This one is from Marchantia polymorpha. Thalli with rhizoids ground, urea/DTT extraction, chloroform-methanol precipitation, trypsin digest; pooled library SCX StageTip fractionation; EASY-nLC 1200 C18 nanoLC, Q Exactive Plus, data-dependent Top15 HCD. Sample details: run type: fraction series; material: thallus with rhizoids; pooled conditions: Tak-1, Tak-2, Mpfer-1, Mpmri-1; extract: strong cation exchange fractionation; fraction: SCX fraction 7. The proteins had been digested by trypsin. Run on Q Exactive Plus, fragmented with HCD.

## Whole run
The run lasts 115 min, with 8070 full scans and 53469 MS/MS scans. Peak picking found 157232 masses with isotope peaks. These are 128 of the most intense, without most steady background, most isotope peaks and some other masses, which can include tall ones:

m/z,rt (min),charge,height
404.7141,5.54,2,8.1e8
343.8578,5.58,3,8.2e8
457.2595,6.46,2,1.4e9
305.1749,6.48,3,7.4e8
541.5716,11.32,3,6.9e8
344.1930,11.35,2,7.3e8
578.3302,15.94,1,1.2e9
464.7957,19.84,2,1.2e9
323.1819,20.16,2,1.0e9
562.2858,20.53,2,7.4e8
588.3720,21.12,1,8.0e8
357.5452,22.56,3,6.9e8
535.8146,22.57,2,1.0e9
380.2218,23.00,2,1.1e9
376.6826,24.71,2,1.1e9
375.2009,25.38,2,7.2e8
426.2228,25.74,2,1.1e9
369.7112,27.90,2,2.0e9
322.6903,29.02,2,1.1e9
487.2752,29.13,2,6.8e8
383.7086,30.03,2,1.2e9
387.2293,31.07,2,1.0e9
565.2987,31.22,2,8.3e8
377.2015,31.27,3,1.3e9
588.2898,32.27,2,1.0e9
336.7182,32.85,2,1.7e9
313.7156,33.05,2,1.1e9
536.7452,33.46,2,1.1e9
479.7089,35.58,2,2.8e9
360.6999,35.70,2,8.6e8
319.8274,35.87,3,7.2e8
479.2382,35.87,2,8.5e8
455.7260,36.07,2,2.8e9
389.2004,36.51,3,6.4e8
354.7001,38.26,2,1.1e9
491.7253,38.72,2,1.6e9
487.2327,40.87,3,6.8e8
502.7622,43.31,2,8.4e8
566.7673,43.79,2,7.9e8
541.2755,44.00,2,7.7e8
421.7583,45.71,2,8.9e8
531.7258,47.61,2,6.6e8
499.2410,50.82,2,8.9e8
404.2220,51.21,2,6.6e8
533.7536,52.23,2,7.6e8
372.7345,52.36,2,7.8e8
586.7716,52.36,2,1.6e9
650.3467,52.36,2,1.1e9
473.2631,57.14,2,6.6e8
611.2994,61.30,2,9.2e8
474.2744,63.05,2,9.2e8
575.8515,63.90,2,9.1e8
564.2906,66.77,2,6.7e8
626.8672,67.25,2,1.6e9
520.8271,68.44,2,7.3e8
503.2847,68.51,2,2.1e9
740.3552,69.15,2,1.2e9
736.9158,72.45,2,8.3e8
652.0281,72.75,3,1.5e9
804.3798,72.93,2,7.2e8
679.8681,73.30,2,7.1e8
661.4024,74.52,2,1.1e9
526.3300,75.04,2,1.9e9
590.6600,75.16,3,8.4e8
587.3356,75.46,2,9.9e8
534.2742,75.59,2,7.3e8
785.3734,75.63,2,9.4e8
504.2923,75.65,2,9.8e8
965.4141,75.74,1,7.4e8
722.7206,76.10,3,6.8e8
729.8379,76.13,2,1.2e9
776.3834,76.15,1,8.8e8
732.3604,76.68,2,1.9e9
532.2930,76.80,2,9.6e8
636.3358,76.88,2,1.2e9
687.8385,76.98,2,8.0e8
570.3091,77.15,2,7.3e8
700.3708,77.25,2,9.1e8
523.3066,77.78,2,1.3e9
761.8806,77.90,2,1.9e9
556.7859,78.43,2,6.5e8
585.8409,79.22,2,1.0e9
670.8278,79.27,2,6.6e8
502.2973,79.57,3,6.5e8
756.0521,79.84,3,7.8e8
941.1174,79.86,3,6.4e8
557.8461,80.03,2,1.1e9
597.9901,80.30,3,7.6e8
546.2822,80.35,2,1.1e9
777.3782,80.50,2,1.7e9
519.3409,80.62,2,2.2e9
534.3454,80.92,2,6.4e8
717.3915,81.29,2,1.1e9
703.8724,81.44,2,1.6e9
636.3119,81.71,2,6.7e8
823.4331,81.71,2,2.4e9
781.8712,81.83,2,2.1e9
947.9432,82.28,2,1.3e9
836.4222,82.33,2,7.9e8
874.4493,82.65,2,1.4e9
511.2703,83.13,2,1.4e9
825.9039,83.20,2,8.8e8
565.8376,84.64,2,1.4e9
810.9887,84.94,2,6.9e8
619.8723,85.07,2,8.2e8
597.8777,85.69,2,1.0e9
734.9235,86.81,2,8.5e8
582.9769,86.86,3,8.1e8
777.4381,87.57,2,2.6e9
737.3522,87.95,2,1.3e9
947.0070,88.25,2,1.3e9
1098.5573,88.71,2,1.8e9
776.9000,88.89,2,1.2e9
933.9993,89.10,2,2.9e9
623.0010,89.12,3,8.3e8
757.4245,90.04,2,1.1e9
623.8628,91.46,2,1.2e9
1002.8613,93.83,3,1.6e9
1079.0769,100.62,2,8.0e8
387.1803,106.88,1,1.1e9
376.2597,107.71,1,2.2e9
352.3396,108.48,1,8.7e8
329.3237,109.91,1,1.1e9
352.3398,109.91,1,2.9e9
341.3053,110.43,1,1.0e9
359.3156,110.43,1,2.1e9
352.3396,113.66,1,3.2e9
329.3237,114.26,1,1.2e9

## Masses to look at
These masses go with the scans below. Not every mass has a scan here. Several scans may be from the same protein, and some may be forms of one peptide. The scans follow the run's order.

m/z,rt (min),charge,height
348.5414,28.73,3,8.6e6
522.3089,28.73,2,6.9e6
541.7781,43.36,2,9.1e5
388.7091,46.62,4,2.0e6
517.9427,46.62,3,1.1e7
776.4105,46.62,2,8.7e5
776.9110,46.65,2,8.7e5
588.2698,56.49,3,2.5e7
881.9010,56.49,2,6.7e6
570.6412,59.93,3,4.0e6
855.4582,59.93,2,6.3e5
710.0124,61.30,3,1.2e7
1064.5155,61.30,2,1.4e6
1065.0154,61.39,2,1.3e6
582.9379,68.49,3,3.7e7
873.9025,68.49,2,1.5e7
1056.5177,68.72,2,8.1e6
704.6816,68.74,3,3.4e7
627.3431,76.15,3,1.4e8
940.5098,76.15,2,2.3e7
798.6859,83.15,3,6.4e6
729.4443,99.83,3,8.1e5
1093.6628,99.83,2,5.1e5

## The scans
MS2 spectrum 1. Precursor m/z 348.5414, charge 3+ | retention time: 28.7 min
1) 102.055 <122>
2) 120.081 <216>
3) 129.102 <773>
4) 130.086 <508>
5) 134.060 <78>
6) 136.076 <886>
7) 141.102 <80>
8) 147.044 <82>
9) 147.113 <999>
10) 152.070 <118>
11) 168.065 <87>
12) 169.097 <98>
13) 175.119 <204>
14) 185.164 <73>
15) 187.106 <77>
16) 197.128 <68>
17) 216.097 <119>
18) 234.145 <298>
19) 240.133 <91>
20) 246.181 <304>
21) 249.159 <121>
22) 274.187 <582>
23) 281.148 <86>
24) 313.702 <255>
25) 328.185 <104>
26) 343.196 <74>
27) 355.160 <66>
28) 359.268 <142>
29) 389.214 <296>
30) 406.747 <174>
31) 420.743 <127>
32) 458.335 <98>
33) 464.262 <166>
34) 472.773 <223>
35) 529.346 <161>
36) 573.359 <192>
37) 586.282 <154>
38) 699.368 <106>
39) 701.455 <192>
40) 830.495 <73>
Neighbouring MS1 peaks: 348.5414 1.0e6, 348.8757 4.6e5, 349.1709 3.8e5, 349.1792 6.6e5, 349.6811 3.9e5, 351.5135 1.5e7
Peak annotations: y1 at 147.113; y2 at 246.181; y3 at 359.268; y4 at 458.335; y5 at 573.359; y6 at 701.455; y7 at 830.495; y8^2 at 472.773; b5 at 586.282; y1-H2O at 129.102; y1-NH3 at 130.086; y7-H2O^2 at 406.747; y8-NH3^2 at 464.262; int. DVL at 328.185; int. KDV at 343.196; imm(E) at 102.055
Matches:
1. VNEKDVLVK 0.99

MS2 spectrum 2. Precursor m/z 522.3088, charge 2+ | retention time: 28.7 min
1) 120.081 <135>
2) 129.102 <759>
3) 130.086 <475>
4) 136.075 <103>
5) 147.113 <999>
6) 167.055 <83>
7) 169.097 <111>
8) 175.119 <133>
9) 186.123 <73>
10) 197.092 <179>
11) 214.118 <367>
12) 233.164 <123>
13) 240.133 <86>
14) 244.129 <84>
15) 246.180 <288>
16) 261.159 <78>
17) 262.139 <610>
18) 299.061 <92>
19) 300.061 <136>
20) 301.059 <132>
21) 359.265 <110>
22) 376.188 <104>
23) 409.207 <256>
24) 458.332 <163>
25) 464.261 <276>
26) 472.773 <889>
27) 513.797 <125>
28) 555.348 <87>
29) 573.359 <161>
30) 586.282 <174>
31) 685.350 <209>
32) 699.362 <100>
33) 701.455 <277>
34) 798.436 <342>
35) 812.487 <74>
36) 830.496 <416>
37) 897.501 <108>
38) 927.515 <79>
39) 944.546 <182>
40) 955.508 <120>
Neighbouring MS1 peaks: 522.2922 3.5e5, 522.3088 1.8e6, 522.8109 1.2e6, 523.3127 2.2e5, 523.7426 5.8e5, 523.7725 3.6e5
Same neutral mass as scan 1, at another charge and at about the same time. The peaks in common include that scan's y1, y2, y3, y4, y5, y6, y7 and y8^2.
Peak annotations: y1 at 147.113; y2 at 246.180; y3 at 359.265; y4 at 458.332; y5 at 573.359; y6 at 701.455; y7 at 830.496; y8 at 944.546; y8^2 at 472.773; b2 at 214.118; b5 at 586.282; b6 at 685.350; b7 at 798.436; b8 at 897.501; y1-H2O at 129.102; y1-NH3 at 130.086; y5-H2O at 555.348; y7-H2O at 812.487; y8-NH3 at 927.515; y8-NH3^2 at 464.261; b2-NH3 at 197.092; a2 at 186.123; parent-NH3^2 at 513.797; int. KD at 244.129
Matches:
1. VNEKDVLVK 0.99

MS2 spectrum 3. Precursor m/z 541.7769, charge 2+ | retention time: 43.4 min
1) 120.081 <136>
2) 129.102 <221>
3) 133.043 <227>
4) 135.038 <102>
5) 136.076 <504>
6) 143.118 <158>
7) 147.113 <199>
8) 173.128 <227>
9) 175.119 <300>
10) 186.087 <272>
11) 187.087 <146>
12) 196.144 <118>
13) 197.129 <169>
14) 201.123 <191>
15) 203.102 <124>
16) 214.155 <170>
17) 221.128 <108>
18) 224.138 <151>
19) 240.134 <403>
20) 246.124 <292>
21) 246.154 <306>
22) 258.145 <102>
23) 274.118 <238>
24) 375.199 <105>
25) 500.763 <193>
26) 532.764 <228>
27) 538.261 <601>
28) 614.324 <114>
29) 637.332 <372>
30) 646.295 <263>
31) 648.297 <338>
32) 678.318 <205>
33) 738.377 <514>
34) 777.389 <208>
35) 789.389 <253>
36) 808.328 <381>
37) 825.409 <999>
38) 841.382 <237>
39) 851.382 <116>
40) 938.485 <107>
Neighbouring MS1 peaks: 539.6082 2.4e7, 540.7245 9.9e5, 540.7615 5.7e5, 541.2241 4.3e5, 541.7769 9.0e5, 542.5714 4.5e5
Peak annotations: y1 at 175.119; y2 at 246.154; y3 at 375.199; y4 at 538.261; y5 at 637.332; y6 at 738.377; y7 at 825.409; y8 at 938.485; b3 at 258.145; b3-H2O at 240.134; int. SL-CO at 173.128; int. SL at 201.123; imm(Y) at 136.076
Matches:
1. GSLSTVYEAR 0.99

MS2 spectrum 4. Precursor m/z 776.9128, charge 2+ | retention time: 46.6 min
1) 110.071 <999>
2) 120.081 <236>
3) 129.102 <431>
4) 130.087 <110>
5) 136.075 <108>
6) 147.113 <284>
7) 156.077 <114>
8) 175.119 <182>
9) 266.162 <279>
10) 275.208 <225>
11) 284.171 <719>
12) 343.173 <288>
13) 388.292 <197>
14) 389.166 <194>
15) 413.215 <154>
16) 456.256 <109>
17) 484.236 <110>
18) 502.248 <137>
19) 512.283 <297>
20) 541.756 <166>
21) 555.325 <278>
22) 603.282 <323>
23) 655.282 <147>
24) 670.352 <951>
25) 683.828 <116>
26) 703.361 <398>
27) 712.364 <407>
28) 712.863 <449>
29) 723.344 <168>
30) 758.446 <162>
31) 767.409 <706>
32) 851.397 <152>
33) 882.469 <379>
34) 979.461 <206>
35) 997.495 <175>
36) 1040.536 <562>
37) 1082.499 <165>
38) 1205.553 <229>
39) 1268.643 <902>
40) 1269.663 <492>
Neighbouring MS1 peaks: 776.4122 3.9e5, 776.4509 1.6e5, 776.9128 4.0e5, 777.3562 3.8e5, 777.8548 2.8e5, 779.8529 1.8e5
Peak annotations: y1 at 147.113; y2 at 284.171; y3 at 413.215; y4 at 512.283; y8 at 882.469; y9 at 997.495; b3 at 343.173; b4 at 456.256; b5 at 555.325; b6 at 670.352; b10 at 1040.536; b12 at 1268.643; b13^2 at 703.361; y1-H2O at 129.102; y1-NH3 at 130.087; y2-H2O at 266.162; parent-H2O^2 at 767.409; imm(H) at 110.071
Matches:
1. RADIVN[Deamidated]GVVDVEHK as its M+1 isotope 0.90

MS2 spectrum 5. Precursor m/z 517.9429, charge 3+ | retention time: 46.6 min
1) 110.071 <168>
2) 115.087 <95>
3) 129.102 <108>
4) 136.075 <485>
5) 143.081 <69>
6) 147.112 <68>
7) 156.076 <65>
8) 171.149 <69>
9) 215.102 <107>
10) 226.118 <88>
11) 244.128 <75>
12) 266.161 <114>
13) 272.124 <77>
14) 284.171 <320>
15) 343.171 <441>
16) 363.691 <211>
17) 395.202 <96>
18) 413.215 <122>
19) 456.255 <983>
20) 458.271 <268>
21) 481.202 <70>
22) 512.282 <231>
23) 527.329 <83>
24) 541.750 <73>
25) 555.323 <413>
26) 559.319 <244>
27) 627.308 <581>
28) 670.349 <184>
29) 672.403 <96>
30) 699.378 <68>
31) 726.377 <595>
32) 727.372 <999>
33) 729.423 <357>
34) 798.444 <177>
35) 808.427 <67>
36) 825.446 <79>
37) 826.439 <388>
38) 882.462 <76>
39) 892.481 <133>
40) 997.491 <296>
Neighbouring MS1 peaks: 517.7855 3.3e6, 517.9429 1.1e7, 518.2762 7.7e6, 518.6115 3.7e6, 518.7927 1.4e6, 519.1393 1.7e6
Peak annotations: y1 at 147.112; y2 at 284.171; y3 at 413.215; y4 at 512.282; y5 at 627.308; y6 at 726.377; y6^2 at 363.691; y7 at 825.446; y8 at 882.462; y9 at 997.491; b3 at 343.171; b4 at 456.255; b5 at 555.323; b6 at 670.349; b7 at 727.372; b8 at 826.439; y1-H2O at 129.102; y2-H2O at 266.161; y3-H2O at 395.202; b8-H2O at 808.427; a5 at 527.329; a7 at 699.378; a8 at 798.444; int. VN[Deamidated] at 215.102; int. VN[Deamidated]G at 272.124; int. DVEH at 481.202; imm(H) at 110.071
Matches:
1. RADIVN[Deamidated]GVVDVEHK 0.99

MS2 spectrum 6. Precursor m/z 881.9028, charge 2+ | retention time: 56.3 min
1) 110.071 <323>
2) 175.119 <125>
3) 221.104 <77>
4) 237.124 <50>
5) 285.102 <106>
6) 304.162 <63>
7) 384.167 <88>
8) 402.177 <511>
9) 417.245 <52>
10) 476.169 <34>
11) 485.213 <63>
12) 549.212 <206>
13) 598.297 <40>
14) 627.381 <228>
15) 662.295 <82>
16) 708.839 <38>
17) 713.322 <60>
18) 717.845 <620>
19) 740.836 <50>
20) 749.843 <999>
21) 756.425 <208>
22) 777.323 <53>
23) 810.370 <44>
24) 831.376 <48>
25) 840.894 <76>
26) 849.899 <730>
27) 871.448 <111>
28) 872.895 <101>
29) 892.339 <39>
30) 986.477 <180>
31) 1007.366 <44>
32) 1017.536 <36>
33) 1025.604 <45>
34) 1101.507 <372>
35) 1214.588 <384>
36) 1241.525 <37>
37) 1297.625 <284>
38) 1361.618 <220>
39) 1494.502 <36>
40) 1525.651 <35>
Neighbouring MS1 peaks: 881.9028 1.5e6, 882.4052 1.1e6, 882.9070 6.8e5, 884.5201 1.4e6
Peak annotations: y1 at 175.119; y2 at 304.162; y3 at 417.245; y5 at 627.381; y6 at 756.425; y7 at 871.448; y8 at 986.477; y9 at 1101.507; y10 at 1214.588; y11 at 1361.618; y12^2 at 749.843; y13^2 at 831.376; b3 at 402.177; b4 at 549.212; b5 at 662.295; b6 at 777.323; y11-CH4SO at 1297.625; y12-CH4SO^2 at 717.845; y12-H2O^2 at 740.836; b3-H2O at 384.167; b4-CH4SO at 485.213; b5-CH4SO at 598.297; b6-CH4SO at 713.322; a2 at 237.124; parent-CH4SO^2 at 849.899; parent-H2O^2 at 872.895; int. HM[Oxidation] at 285.102; imm(H) at 110.071
Matches:
1. TYHM[Oxidation]IDDDEPILER 0.99

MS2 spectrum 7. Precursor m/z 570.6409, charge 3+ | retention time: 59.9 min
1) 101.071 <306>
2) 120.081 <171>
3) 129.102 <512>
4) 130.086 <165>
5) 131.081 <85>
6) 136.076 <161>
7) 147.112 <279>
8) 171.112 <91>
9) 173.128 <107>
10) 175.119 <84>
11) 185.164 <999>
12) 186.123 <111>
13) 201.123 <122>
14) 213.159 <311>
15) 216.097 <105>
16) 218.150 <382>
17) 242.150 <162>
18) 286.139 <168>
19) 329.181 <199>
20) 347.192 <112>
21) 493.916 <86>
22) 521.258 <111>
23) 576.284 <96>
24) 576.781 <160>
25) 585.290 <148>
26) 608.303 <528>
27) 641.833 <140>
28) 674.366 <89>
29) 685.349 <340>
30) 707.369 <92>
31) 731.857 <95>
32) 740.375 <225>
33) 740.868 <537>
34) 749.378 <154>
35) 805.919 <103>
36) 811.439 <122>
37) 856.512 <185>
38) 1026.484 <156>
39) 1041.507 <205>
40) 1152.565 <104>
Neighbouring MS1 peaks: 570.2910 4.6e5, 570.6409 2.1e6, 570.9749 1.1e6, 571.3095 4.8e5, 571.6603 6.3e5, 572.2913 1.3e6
Peak annotations: y1 at 147.112; y2 at 218.150; y3 at 347.192; y6 at 674.366; y9 at 1041.507; y9^2 at 521.258; y10^2 at 585.290; y11^2 at 641.833; y12^2 at 685.349; y13^2 at 749.378; y14^2 at 805.919; b2 at 213.159; b10^2 at 576.284; y1-H2O at 129.102; y1-NH3 at 130.086; y2-NH3 at 201.123; y3-H2O at 329.181; y10-NH3^2 at 576.781; y13-H2O^2 at 740.375; y13-NH3^2 at 740.868; a2 at 185.164; int. QS at 216.097; int. LQ at 242.150; imm(Q) at 101.071
Matches:
1. VLQSLQTEHDVLEAK 0.99

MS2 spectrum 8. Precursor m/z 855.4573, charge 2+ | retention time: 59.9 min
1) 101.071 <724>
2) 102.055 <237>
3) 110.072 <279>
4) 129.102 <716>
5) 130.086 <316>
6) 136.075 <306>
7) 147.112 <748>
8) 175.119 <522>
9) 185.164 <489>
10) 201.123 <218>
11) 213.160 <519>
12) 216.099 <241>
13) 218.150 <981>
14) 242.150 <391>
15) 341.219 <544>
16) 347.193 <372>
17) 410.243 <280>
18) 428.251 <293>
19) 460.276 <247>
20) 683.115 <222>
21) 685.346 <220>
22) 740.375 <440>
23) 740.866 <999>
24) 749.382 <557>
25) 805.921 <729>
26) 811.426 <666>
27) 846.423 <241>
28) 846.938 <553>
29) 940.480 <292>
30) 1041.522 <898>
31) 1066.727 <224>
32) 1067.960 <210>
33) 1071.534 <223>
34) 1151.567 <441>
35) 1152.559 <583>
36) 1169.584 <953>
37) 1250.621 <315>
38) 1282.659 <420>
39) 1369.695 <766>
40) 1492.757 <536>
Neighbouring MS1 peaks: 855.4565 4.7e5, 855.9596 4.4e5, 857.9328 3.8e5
Same neutral mass as scan 7, at another charge and at about the same time. The peaks in common include scan 7's b2, y1, y2, y3, y9, y12^2, y13^2 and y14^2.
Peak annotations: y1 at 147.112; y2 at 218.150; y3 at 347.193; y4 at 460.276; y7 at 811.426; y8 at 940.480; y9 at 1041.522; y10 at 1169.584; y11 at 1282.659; y12 at 1369.695; y12^2 at 685.346; y13^2 at 749.382; y14^2 at 805.921; b2 at 213.160; b3 at 341.219; b4 at 428.251; b10 at 1151.567; b11 at 1250.621; b13 at 1492.757; y1-H2O at 129.102; y1-NH3 at 130.086; y2-NH3 at 201.123; y10-NH3 at 1152.559; y13-H2O^2 at 740.375; y13-NH3^2 at 740.866; b4-H2O at 410.243; a2 at 185.164; parent-NH3^2 at 846.938; int. QS at 216.099; int. LQ at 242.150; imm(Q) at 101.071; imm(E) at 102.055; imm(H) at 110.072
Matches:
1. VLQSLQTEHDVLEAK 0.99

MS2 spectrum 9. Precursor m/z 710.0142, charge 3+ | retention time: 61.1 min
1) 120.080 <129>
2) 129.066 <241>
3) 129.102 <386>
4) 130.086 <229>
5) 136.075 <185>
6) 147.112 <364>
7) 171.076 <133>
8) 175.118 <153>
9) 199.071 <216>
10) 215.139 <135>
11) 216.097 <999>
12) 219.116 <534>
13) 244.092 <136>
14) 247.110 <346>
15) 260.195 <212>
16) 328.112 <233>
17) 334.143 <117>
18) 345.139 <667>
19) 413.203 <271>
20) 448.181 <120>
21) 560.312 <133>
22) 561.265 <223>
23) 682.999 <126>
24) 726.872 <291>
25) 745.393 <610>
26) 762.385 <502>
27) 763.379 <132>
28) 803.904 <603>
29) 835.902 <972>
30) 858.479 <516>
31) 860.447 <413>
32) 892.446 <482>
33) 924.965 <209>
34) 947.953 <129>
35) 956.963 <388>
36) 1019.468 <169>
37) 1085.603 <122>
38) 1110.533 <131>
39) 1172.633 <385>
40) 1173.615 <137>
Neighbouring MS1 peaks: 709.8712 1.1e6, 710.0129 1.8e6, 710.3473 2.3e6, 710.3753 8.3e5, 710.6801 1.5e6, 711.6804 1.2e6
Peak annotations: y1 at 147.112; y2 at 260.195; y9 at 1110.533; y12^2 at 726.872; y13^2 at 762.385; y14^2 at 835.902; y15^2 at 892.446; y16^2 at 956.963; b2 at 216.097; b3 at 345.139; y1-H2O at 129.102; y1-NH3 at 130.086; y14-CH4SO^2 at 803.904; y15-CH4SO^2 at 860.447; y16-CH4SO^2 at 924.965; y16-H2O^2 at 947.953; b2-NH3 at 199.071; b3-NH3 at 328.112; int. NE at 244.092; imm(Y) at 136.075
Matches:
1. TNEIM[Oxidation]ATQISERDEYALK 0.90
Likely interfering peptide: M[Oxidation]VSNILGQGSQLR/2 at m/z 709.87, with y1 at 175.118; b2 at 247.110; b3 at 334.143; b4 at 448.181; y5 at 560.312; b5 at 561.265; y7 at 745.393; y8 at 858.479; y10 at 1085.603; y11 at 1172.633

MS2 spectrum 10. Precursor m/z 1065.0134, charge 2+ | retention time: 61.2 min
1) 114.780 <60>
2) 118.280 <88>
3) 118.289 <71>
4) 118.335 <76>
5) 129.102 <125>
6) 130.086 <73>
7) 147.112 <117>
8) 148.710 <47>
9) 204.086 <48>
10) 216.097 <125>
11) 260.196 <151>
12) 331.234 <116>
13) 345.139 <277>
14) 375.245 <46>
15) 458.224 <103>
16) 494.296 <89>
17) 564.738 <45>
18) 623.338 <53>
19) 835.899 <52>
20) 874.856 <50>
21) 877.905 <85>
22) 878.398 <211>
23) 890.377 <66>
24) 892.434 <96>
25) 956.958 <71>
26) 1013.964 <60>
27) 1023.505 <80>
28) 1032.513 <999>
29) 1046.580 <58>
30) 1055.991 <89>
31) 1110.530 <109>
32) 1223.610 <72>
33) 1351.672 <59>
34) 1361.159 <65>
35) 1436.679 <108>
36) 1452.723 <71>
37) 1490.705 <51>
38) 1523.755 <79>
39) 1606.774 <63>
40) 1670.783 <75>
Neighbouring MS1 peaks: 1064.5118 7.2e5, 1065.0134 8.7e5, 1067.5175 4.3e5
Peak annotations: y1 at 147.112; y2 at 260.196; y3 at 331.234; y4 at 494.296; y5 at 623.338; y8 at 1023.505; y9 at 1110.530; y10 at 1223.610; y11 at 1351.672; y12 at 1452.723; y13 at 1523.755; y14 at 1670.783; y14^2 at 835.899; y15^2 at 892.434; y16^2 at 956.958; b2 at 216.097; b3 at 345.139; b4 at 458.224; y1-H2O at 129.102; y1-NH3 at 130.086; b15-H2O^2 at 890.377; parent-CH4SO^2 at 1032.513; parent-NH3^2 at 1055.991
Matches:
1. TNEIM[Oxidation]ATQISERDEYALK as its M+1 isotope 0.99

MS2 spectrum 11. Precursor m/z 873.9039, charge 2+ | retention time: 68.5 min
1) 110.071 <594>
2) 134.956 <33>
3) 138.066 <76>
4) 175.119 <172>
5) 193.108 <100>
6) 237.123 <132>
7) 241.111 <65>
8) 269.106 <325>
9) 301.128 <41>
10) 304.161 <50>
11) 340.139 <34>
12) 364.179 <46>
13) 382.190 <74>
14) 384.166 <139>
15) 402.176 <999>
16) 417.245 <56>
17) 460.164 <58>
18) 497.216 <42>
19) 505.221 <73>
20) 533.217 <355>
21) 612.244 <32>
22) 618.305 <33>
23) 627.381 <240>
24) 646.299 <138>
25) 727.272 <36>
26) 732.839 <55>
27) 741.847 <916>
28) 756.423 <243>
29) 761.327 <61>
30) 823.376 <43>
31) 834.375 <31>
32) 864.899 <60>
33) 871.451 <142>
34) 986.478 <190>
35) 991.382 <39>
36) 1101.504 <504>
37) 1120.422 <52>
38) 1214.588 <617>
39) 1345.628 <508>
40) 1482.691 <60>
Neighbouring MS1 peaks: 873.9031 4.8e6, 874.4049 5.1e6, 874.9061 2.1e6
Compared with scan 6, the neutral mass is about 16.00 Da lighter. Recurring here: that scan's y2, y3, y5, y6, y7, y8, y9 and y10. Moved by the same mass, divided by the ion's charge: scan 6's b4 to 533.217, b5 to 646.299, b6 to 761.327, y11 to 1345.628, y12^2 to 741.847.
Peak annotations: y1 at 175.119; y2 at 304.161; y3 at 417.245; y5 at 627.381; y6 at 756.423; y7 at 871.451; y8 at 986.478; y9 at 1101.504; y10 at 1214.588; y11 at 1345.628; y12 at 1482.691; y12^2 at 741.847; y13^2 at 823.376; b3 at 402.176; b4 at 533.217; b5 at 646.299; b6 at 761.327; b8 at 991.382; b9 at 1120.422; y12-H2O^2 at 732.839; b3-H2O at 384.166; a2 at 237.123; a4 at 505.221; a5 at 618.305; parent-H2O^2 at 864.899; int. HM-CO at 241.111; int. HM at 269.106; int. YH at 301.128; int. HMI at 382.190; int. HMID at 497.216; imm(H) at 110.071
Matches:
1. TYHMIDDDEPILER 0.99

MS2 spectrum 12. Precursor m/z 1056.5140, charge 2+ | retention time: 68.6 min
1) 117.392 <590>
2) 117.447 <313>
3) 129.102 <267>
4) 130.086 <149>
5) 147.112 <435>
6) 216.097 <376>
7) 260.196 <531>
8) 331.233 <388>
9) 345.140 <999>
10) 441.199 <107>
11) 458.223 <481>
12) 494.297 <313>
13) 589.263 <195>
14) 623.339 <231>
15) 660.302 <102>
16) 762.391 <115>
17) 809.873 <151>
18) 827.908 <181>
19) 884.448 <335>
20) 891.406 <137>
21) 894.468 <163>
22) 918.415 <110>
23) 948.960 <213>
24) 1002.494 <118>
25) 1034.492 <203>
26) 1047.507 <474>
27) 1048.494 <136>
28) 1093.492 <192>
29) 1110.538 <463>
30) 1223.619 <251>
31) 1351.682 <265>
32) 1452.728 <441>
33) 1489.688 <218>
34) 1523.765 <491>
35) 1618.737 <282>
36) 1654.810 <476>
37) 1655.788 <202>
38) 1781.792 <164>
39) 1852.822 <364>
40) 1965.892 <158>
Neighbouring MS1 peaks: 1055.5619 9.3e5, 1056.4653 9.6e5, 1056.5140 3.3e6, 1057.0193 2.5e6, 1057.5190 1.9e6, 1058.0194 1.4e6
Relative to scan 9, the neutral mass is about 16.01 Da lighter. Recurring here: that scan's b2, b3, y1, y2, y9 and y13^2. Shifted by that mass, divided by the ion's charge: scan 9's y14^2 to 827.908, y15^2 to 884.448, y16^2 to 948.960.
Peak annotations: y1 at 147.112; y2 at 260.196; y3 at 331.233; y4 at 494.297; y5 at 623.339; y7 at 894.468; y9 at 1110.538; y10 at 1223.619; y11 at 1351.682; y12 at 1452.728; y13 at 1523.765; y13^2 at 762.391; y14 at 1654.810; y14^2 at 827.908; y15^2 at 884.448; y16^2 at 948.960; b2 at 216.097; b3 at 345.140; b4 at 458.223; b5 at 589.263; b6 at 660.302; b9 at 1002.494; b13 at 1489.688; b14 at 1618.737; b14^2 at 809.873; b15 at 1781.792; b15^2 at 891.406; b16 at 1852.822; y1-H2O at 129.102; y1-NH3 at 130.086; b4-NH3 at 441.199; b16-NH3^2 at 918.415; parent-H2O^2 at 1047.507
Matches:
1. TNEIMATQISERDEYALK 0.99

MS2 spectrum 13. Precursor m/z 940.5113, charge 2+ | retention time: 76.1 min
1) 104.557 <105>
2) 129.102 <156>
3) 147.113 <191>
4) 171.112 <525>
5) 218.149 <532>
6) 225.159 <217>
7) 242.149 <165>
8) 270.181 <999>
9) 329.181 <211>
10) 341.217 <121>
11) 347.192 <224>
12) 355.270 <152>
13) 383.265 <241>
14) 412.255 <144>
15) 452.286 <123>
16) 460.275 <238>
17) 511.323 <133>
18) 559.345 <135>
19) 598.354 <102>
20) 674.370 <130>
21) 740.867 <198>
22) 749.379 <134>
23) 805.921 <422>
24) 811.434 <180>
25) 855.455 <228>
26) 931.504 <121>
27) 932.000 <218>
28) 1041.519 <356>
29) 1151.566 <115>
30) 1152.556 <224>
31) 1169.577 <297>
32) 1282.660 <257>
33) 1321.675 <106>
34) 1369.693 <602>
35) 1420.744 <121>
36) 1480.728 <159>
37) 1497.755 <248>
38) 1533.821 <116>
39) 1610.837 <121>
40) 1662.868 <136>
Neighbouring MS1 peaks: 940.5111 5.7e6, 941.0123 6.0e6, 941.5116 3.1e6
Relative to scan 7, this peptide measures about 170.11 Da heavier. The peaks in common include that scan's y1, y2, y3, y6, y9, y13^2 and y14^2. Moved by the same mass: scan 7's b2 to 383.265 (b4 here).
Peak annotations: y1 at 147.113; y2 at 218.149; y3 at 347.192; y4 at 460.275; y5 at 559.345; y6 at 674.370; y7 at 811.434; y9 at 1041.519; y10 at 1169.577; y11 at 1282.660; y12 at 1369.693; y13 at 1497.755; y13^2 at 749.379; y14 at 1610.837; y14^2 at 805.921; y15^2 at 855.455; b2 at 171.112; b3 at 270.181; b4 at 383.265; b5 at 511.323; b6 at 598.354; b12 at 1321.675; b13 at 1420.744; b14 at 1533.821; b15 at 1662.868; y1-H2O at 129.102; y3-H2O at 329.181; y10-H2O at 1151.566; y10-NH3 at 1152.556; y13-NH3 at 1480.728; y13-NH3^2 at 740.867; a4 at 355.270; parent-H2O^2 at 931.504; parent-NH3^2 at 932.000; int. LQ at 242.149; int. VLQ at 341.217; int. AVLQ at 412.255
Matches:
1. VAVLQSLQTEHDVLEAK 0.99

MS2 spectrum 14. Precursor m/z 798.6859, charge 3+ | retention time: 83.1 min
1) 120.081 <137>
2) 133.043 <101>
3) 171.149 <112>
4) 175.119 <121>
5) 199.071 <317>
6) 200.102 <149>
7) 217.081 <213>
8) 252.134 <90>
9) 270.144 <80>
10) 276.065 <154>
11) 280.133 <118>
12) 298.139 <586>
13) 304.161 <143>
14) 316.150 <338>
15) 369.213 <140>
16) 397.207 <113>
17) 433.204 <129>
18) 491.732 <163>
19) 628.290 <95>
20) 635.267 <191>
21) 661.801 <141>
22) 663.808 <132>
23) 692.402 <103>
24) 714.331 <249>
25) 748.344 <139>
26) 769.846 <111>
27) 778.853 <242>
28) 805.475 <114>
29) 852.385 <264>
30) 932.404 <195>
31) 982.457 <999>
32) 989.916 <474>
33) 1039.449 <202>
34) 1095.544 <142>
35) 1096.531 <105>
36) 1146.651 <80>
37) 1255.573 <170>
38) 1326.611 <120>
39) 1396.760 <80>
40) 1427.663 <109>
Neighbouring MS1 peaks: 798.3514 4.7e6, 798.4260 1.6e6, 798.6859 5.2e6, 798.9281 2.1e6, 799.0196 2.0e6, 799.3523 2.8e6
Peak annotations: y1 at 175.119; y2 at 304.161; y3 at 433.204; y5 at 635.267; y6 at 748.344; y8 at 982.457; y8^2 at 491.732; y9 at 1095.544; y10 at 1255.573; y10^2 at 628.290; y11 at 1326.611; y11^2 at 663.808; y12 at 1427.663; y12^2 at 714.331; y13^2 at 778.853; y14^2 at 852.385; y15^2 at 932.404; y16^2 at 989.916; y17^2 at 1039.449; b2 at 217.081; b3 at 316.150; y13-H2O^2 at 769.846; b2-H2O at 199.071; b3-H2O at 298.139; b4-H2O at 397.207; int. DC[Carbamidomethyl] at 276.065; imm(F) at 120.081; imm(C(cam)) at 133.043
Matches:
1. ESVVDC[Carbamidomethyl]FETAC[Carbamidomethyl]LPHLSDEER as its M+1 isotope 0.99

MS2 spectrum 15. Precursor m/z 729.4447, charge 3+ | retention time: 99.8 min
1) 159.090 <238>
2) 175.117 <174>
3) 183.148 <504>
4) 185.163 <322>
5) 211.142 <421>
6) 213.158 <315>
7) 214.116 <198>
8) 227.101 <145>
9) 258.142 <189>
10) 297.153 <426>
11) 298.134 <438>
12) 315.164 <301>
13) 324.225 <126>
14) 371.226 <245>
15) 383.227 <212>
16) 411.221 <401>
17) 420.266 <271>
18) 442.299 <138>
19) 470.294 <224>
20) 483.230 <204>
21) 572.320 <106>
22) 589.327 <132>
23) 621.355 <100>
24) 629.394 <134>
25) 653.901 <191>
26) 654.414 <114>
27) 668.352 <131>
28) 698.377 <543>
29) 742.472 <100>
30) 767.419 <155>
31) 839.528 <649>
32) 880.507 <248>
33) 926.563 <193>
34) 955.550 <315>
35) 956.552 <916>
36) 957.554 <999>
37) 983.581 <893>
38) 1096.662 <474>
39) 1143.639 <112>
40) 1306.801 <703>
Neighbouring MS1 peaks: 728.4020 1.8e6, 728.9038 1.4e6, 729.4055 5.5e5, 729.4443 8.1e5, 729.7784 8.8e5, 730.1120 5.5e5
Peak annotations: y1 at 175.117; y5 at 629.394; y6 at 742.472; y7 at 839.528; y7^2 at 420.266; y8 at 926.563; y9 at 983.581; y10 at 1096.662; y12 at 1306.801; y12^2 at 653.901; b2 at 213.158; b4 at 371.226; b5 at 470.294; b8 at 767.419; b9 at 880.507; a2 at 185.163; a5 at 442.299; int. IP-CO at 183.148; int. IP at 211.142; int. PE at 227.101; int. VTG at 258.142; int. IPI at 324.225; int. PEAI at 411.221; int. PEAIPI at 621.355
Matches:
1. IVTGVPEAIPIIGSPLVELLR 0.99

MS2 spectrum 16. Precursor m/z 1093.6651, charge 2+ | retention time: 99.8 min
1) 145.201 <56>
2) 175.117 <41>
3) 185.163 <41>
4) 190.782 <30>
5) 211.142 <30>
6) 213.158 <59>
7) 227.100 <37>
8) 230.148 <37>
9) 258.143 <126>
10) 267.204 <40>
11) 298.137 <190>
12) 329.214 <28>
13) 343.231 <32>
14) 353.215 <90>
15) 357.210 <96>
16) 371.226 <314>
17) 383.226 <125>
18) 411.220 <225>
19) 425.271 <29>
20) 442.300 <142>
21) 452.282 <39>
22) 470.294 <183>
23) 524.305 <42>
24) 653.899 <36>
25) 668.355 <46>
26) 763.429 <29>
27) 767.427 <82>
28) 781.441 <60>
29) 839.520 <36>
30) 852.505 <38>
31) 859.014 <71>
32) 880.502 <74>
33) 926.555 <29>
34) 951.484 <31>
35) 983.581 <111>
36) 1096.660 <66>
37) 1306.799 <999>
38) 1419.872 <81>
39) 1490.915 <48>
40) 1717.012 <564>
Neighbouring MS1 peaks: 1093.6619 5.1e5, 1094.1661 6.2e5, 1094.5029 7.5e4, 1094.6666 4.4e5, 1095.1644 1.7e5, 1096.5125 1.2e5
The same neutral mass as scan 15, at another charge and at about the same time. Shared peaks include scan 15's b9, y1, y7, y8, y9, y10, y12 and y12^2.
Peak annotations: y1 at 175.117; y7 at 839.520; y8 at 926.555; y9 at 983.581; y10 at 1096.660; y12 at 1306.799; y12^2 at 653.899; y13 at 1419.872; y14 at 1490.915; y16 at 1717.012; y16^2 at 859.014; b2 at 213.158; b4 at 371.226; b5 at 470.294; b8 at 767.427; b9 at 880.502; b4-H2O at 353.215; b5-H2O at 452.282; a2 at 185.163; a4 at 343.231; a5 at 442.300; a9 at 852.505; int. IP at 211.142; int. PE at 227.100; int. VTG at 258.143; int. PEA at 298.137; int. VTGV at 357.210; int. PEAI at 411.220
Matches:
1. IVTGVPEAIPIIGSPLVELLR 0.99

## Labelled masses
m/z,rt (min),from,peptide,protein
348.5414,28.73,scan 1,VNEKDVLVK,NADH:ubiquinone reductase (non-electrogenic) (A0A176W900)
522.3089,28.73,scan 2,VNEKDVLVK,NADH:ubiquinone reductase (non-electrogenic) (A0A176W900)
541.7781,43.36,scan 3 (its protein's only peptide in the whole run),GSLSTVYEAR,Protein kinase domain-containing protein (A0AAF6B9Q9) (rests on one peptide)
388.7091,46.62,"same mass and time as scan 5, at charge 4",RADIVN[Deamidated]GVVDVEHK,Nucleosome assembly protein (A0AAF6BT83)
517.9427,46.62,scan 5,RADIVN[Deamidated]GVVDVEHK,Nucleosome assembly protein (A0AAF6BT83)
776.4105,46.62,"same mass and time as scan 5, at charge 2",RADIVN[Deamidated]GVVDVEHK,Nucleosome assembly protein (A0AAF6BT83)
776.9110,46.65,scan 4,RADIVN[Deamidated]GVVDVEHK as its M+1 isotope,Nucleosome assembly protein (A0AAF6BT83)
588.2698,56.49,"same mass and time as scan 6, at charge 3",TYHM[Oxidation]IDDDEPILER,Nucleosome assembly protein (A0AAF6BT83)
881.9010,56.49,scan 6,TYHM[Oxidation]IDDDEPILER,Nucleosome assembly protein (A0AAF6BT83)
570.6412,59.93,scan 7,VLQSLQTEHDVLEAK,Nucleosome assembly protein (A0AAF6BT83)
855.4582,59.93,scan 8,VLQSLQTEHDVLEAK,Nucleosome assembly protein (A0AAF6BT83)
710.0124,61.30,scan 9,TNEIM[Oxidation]ATQISERDEYALK,Nucleosome assembly protein (A0AAF6BT83)
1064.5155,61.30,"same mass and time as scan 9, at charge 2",TNEIM[Oxidation]ATQISERDEYALK,Nucleosome assembly protein (A0AAF6BT83)
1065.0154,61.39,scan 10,TNEIM[Oxidation]ATQISERDEYALK as its M+1 isotope,Nucleosome assembly protein (A0AAF6BT83)
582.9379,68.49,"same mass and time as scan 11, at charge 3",TYHMIDDDEPILER,Nucleosome assembly protein (A0AAF6BT83)
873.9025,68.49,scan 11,TYHMIDDDEPILER,Nucleosome assembly protein (A0AAF6BT83)
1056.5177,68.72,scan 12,TNEIMATQISERDEYALK,Nucleosome assembly protein (A0AAF6BT83)
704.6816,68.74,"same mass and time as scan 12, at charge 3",TNEIMATQISERDEYALK,Nucleosome assembly protein (A0AAF6BT83)
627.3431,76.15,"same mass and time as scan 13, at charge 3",VAVLQSLQTEHDVLEAK,Nucleosome assembly protein (A0AAF6BT83)
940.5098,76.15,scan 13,VAVLQSLQTEHDVLEAK,Nucleosome assembly protein (A0AAF6BT83)
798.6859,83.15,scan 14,ESVVDC[Carbamidomethyl]FETAC[Carbamidomethyl]LPHLSDEER as its M+1 isotope,NADH:ubiquinone reductase (non-electrogenic) (A0A176W900)
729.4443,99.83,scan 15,IVTGVPEAIPIIGSPLVELLR,petB
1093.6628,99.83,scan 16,IVTGVPEAIPIIGSPLVELLR,petB

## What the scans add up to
- Scans 1, 2 and 14: 2 peptides of NADH:ubiquinone reductase (non-electrogenic) (AXG93_4003s1190, A0A176W900). These scans cover residues 314-333 and 417-425 of its 675 residues.
- Scans 4, 5, 6, 7, 8, 9, 10, 11, 12 and 13: 5 peptides of Nucleosome assembly protein (Mp_6g17990, A0AAF6BT83). These scans cover residues 66-82, 105-118, 161-178 and 214-227 of its 400 residues.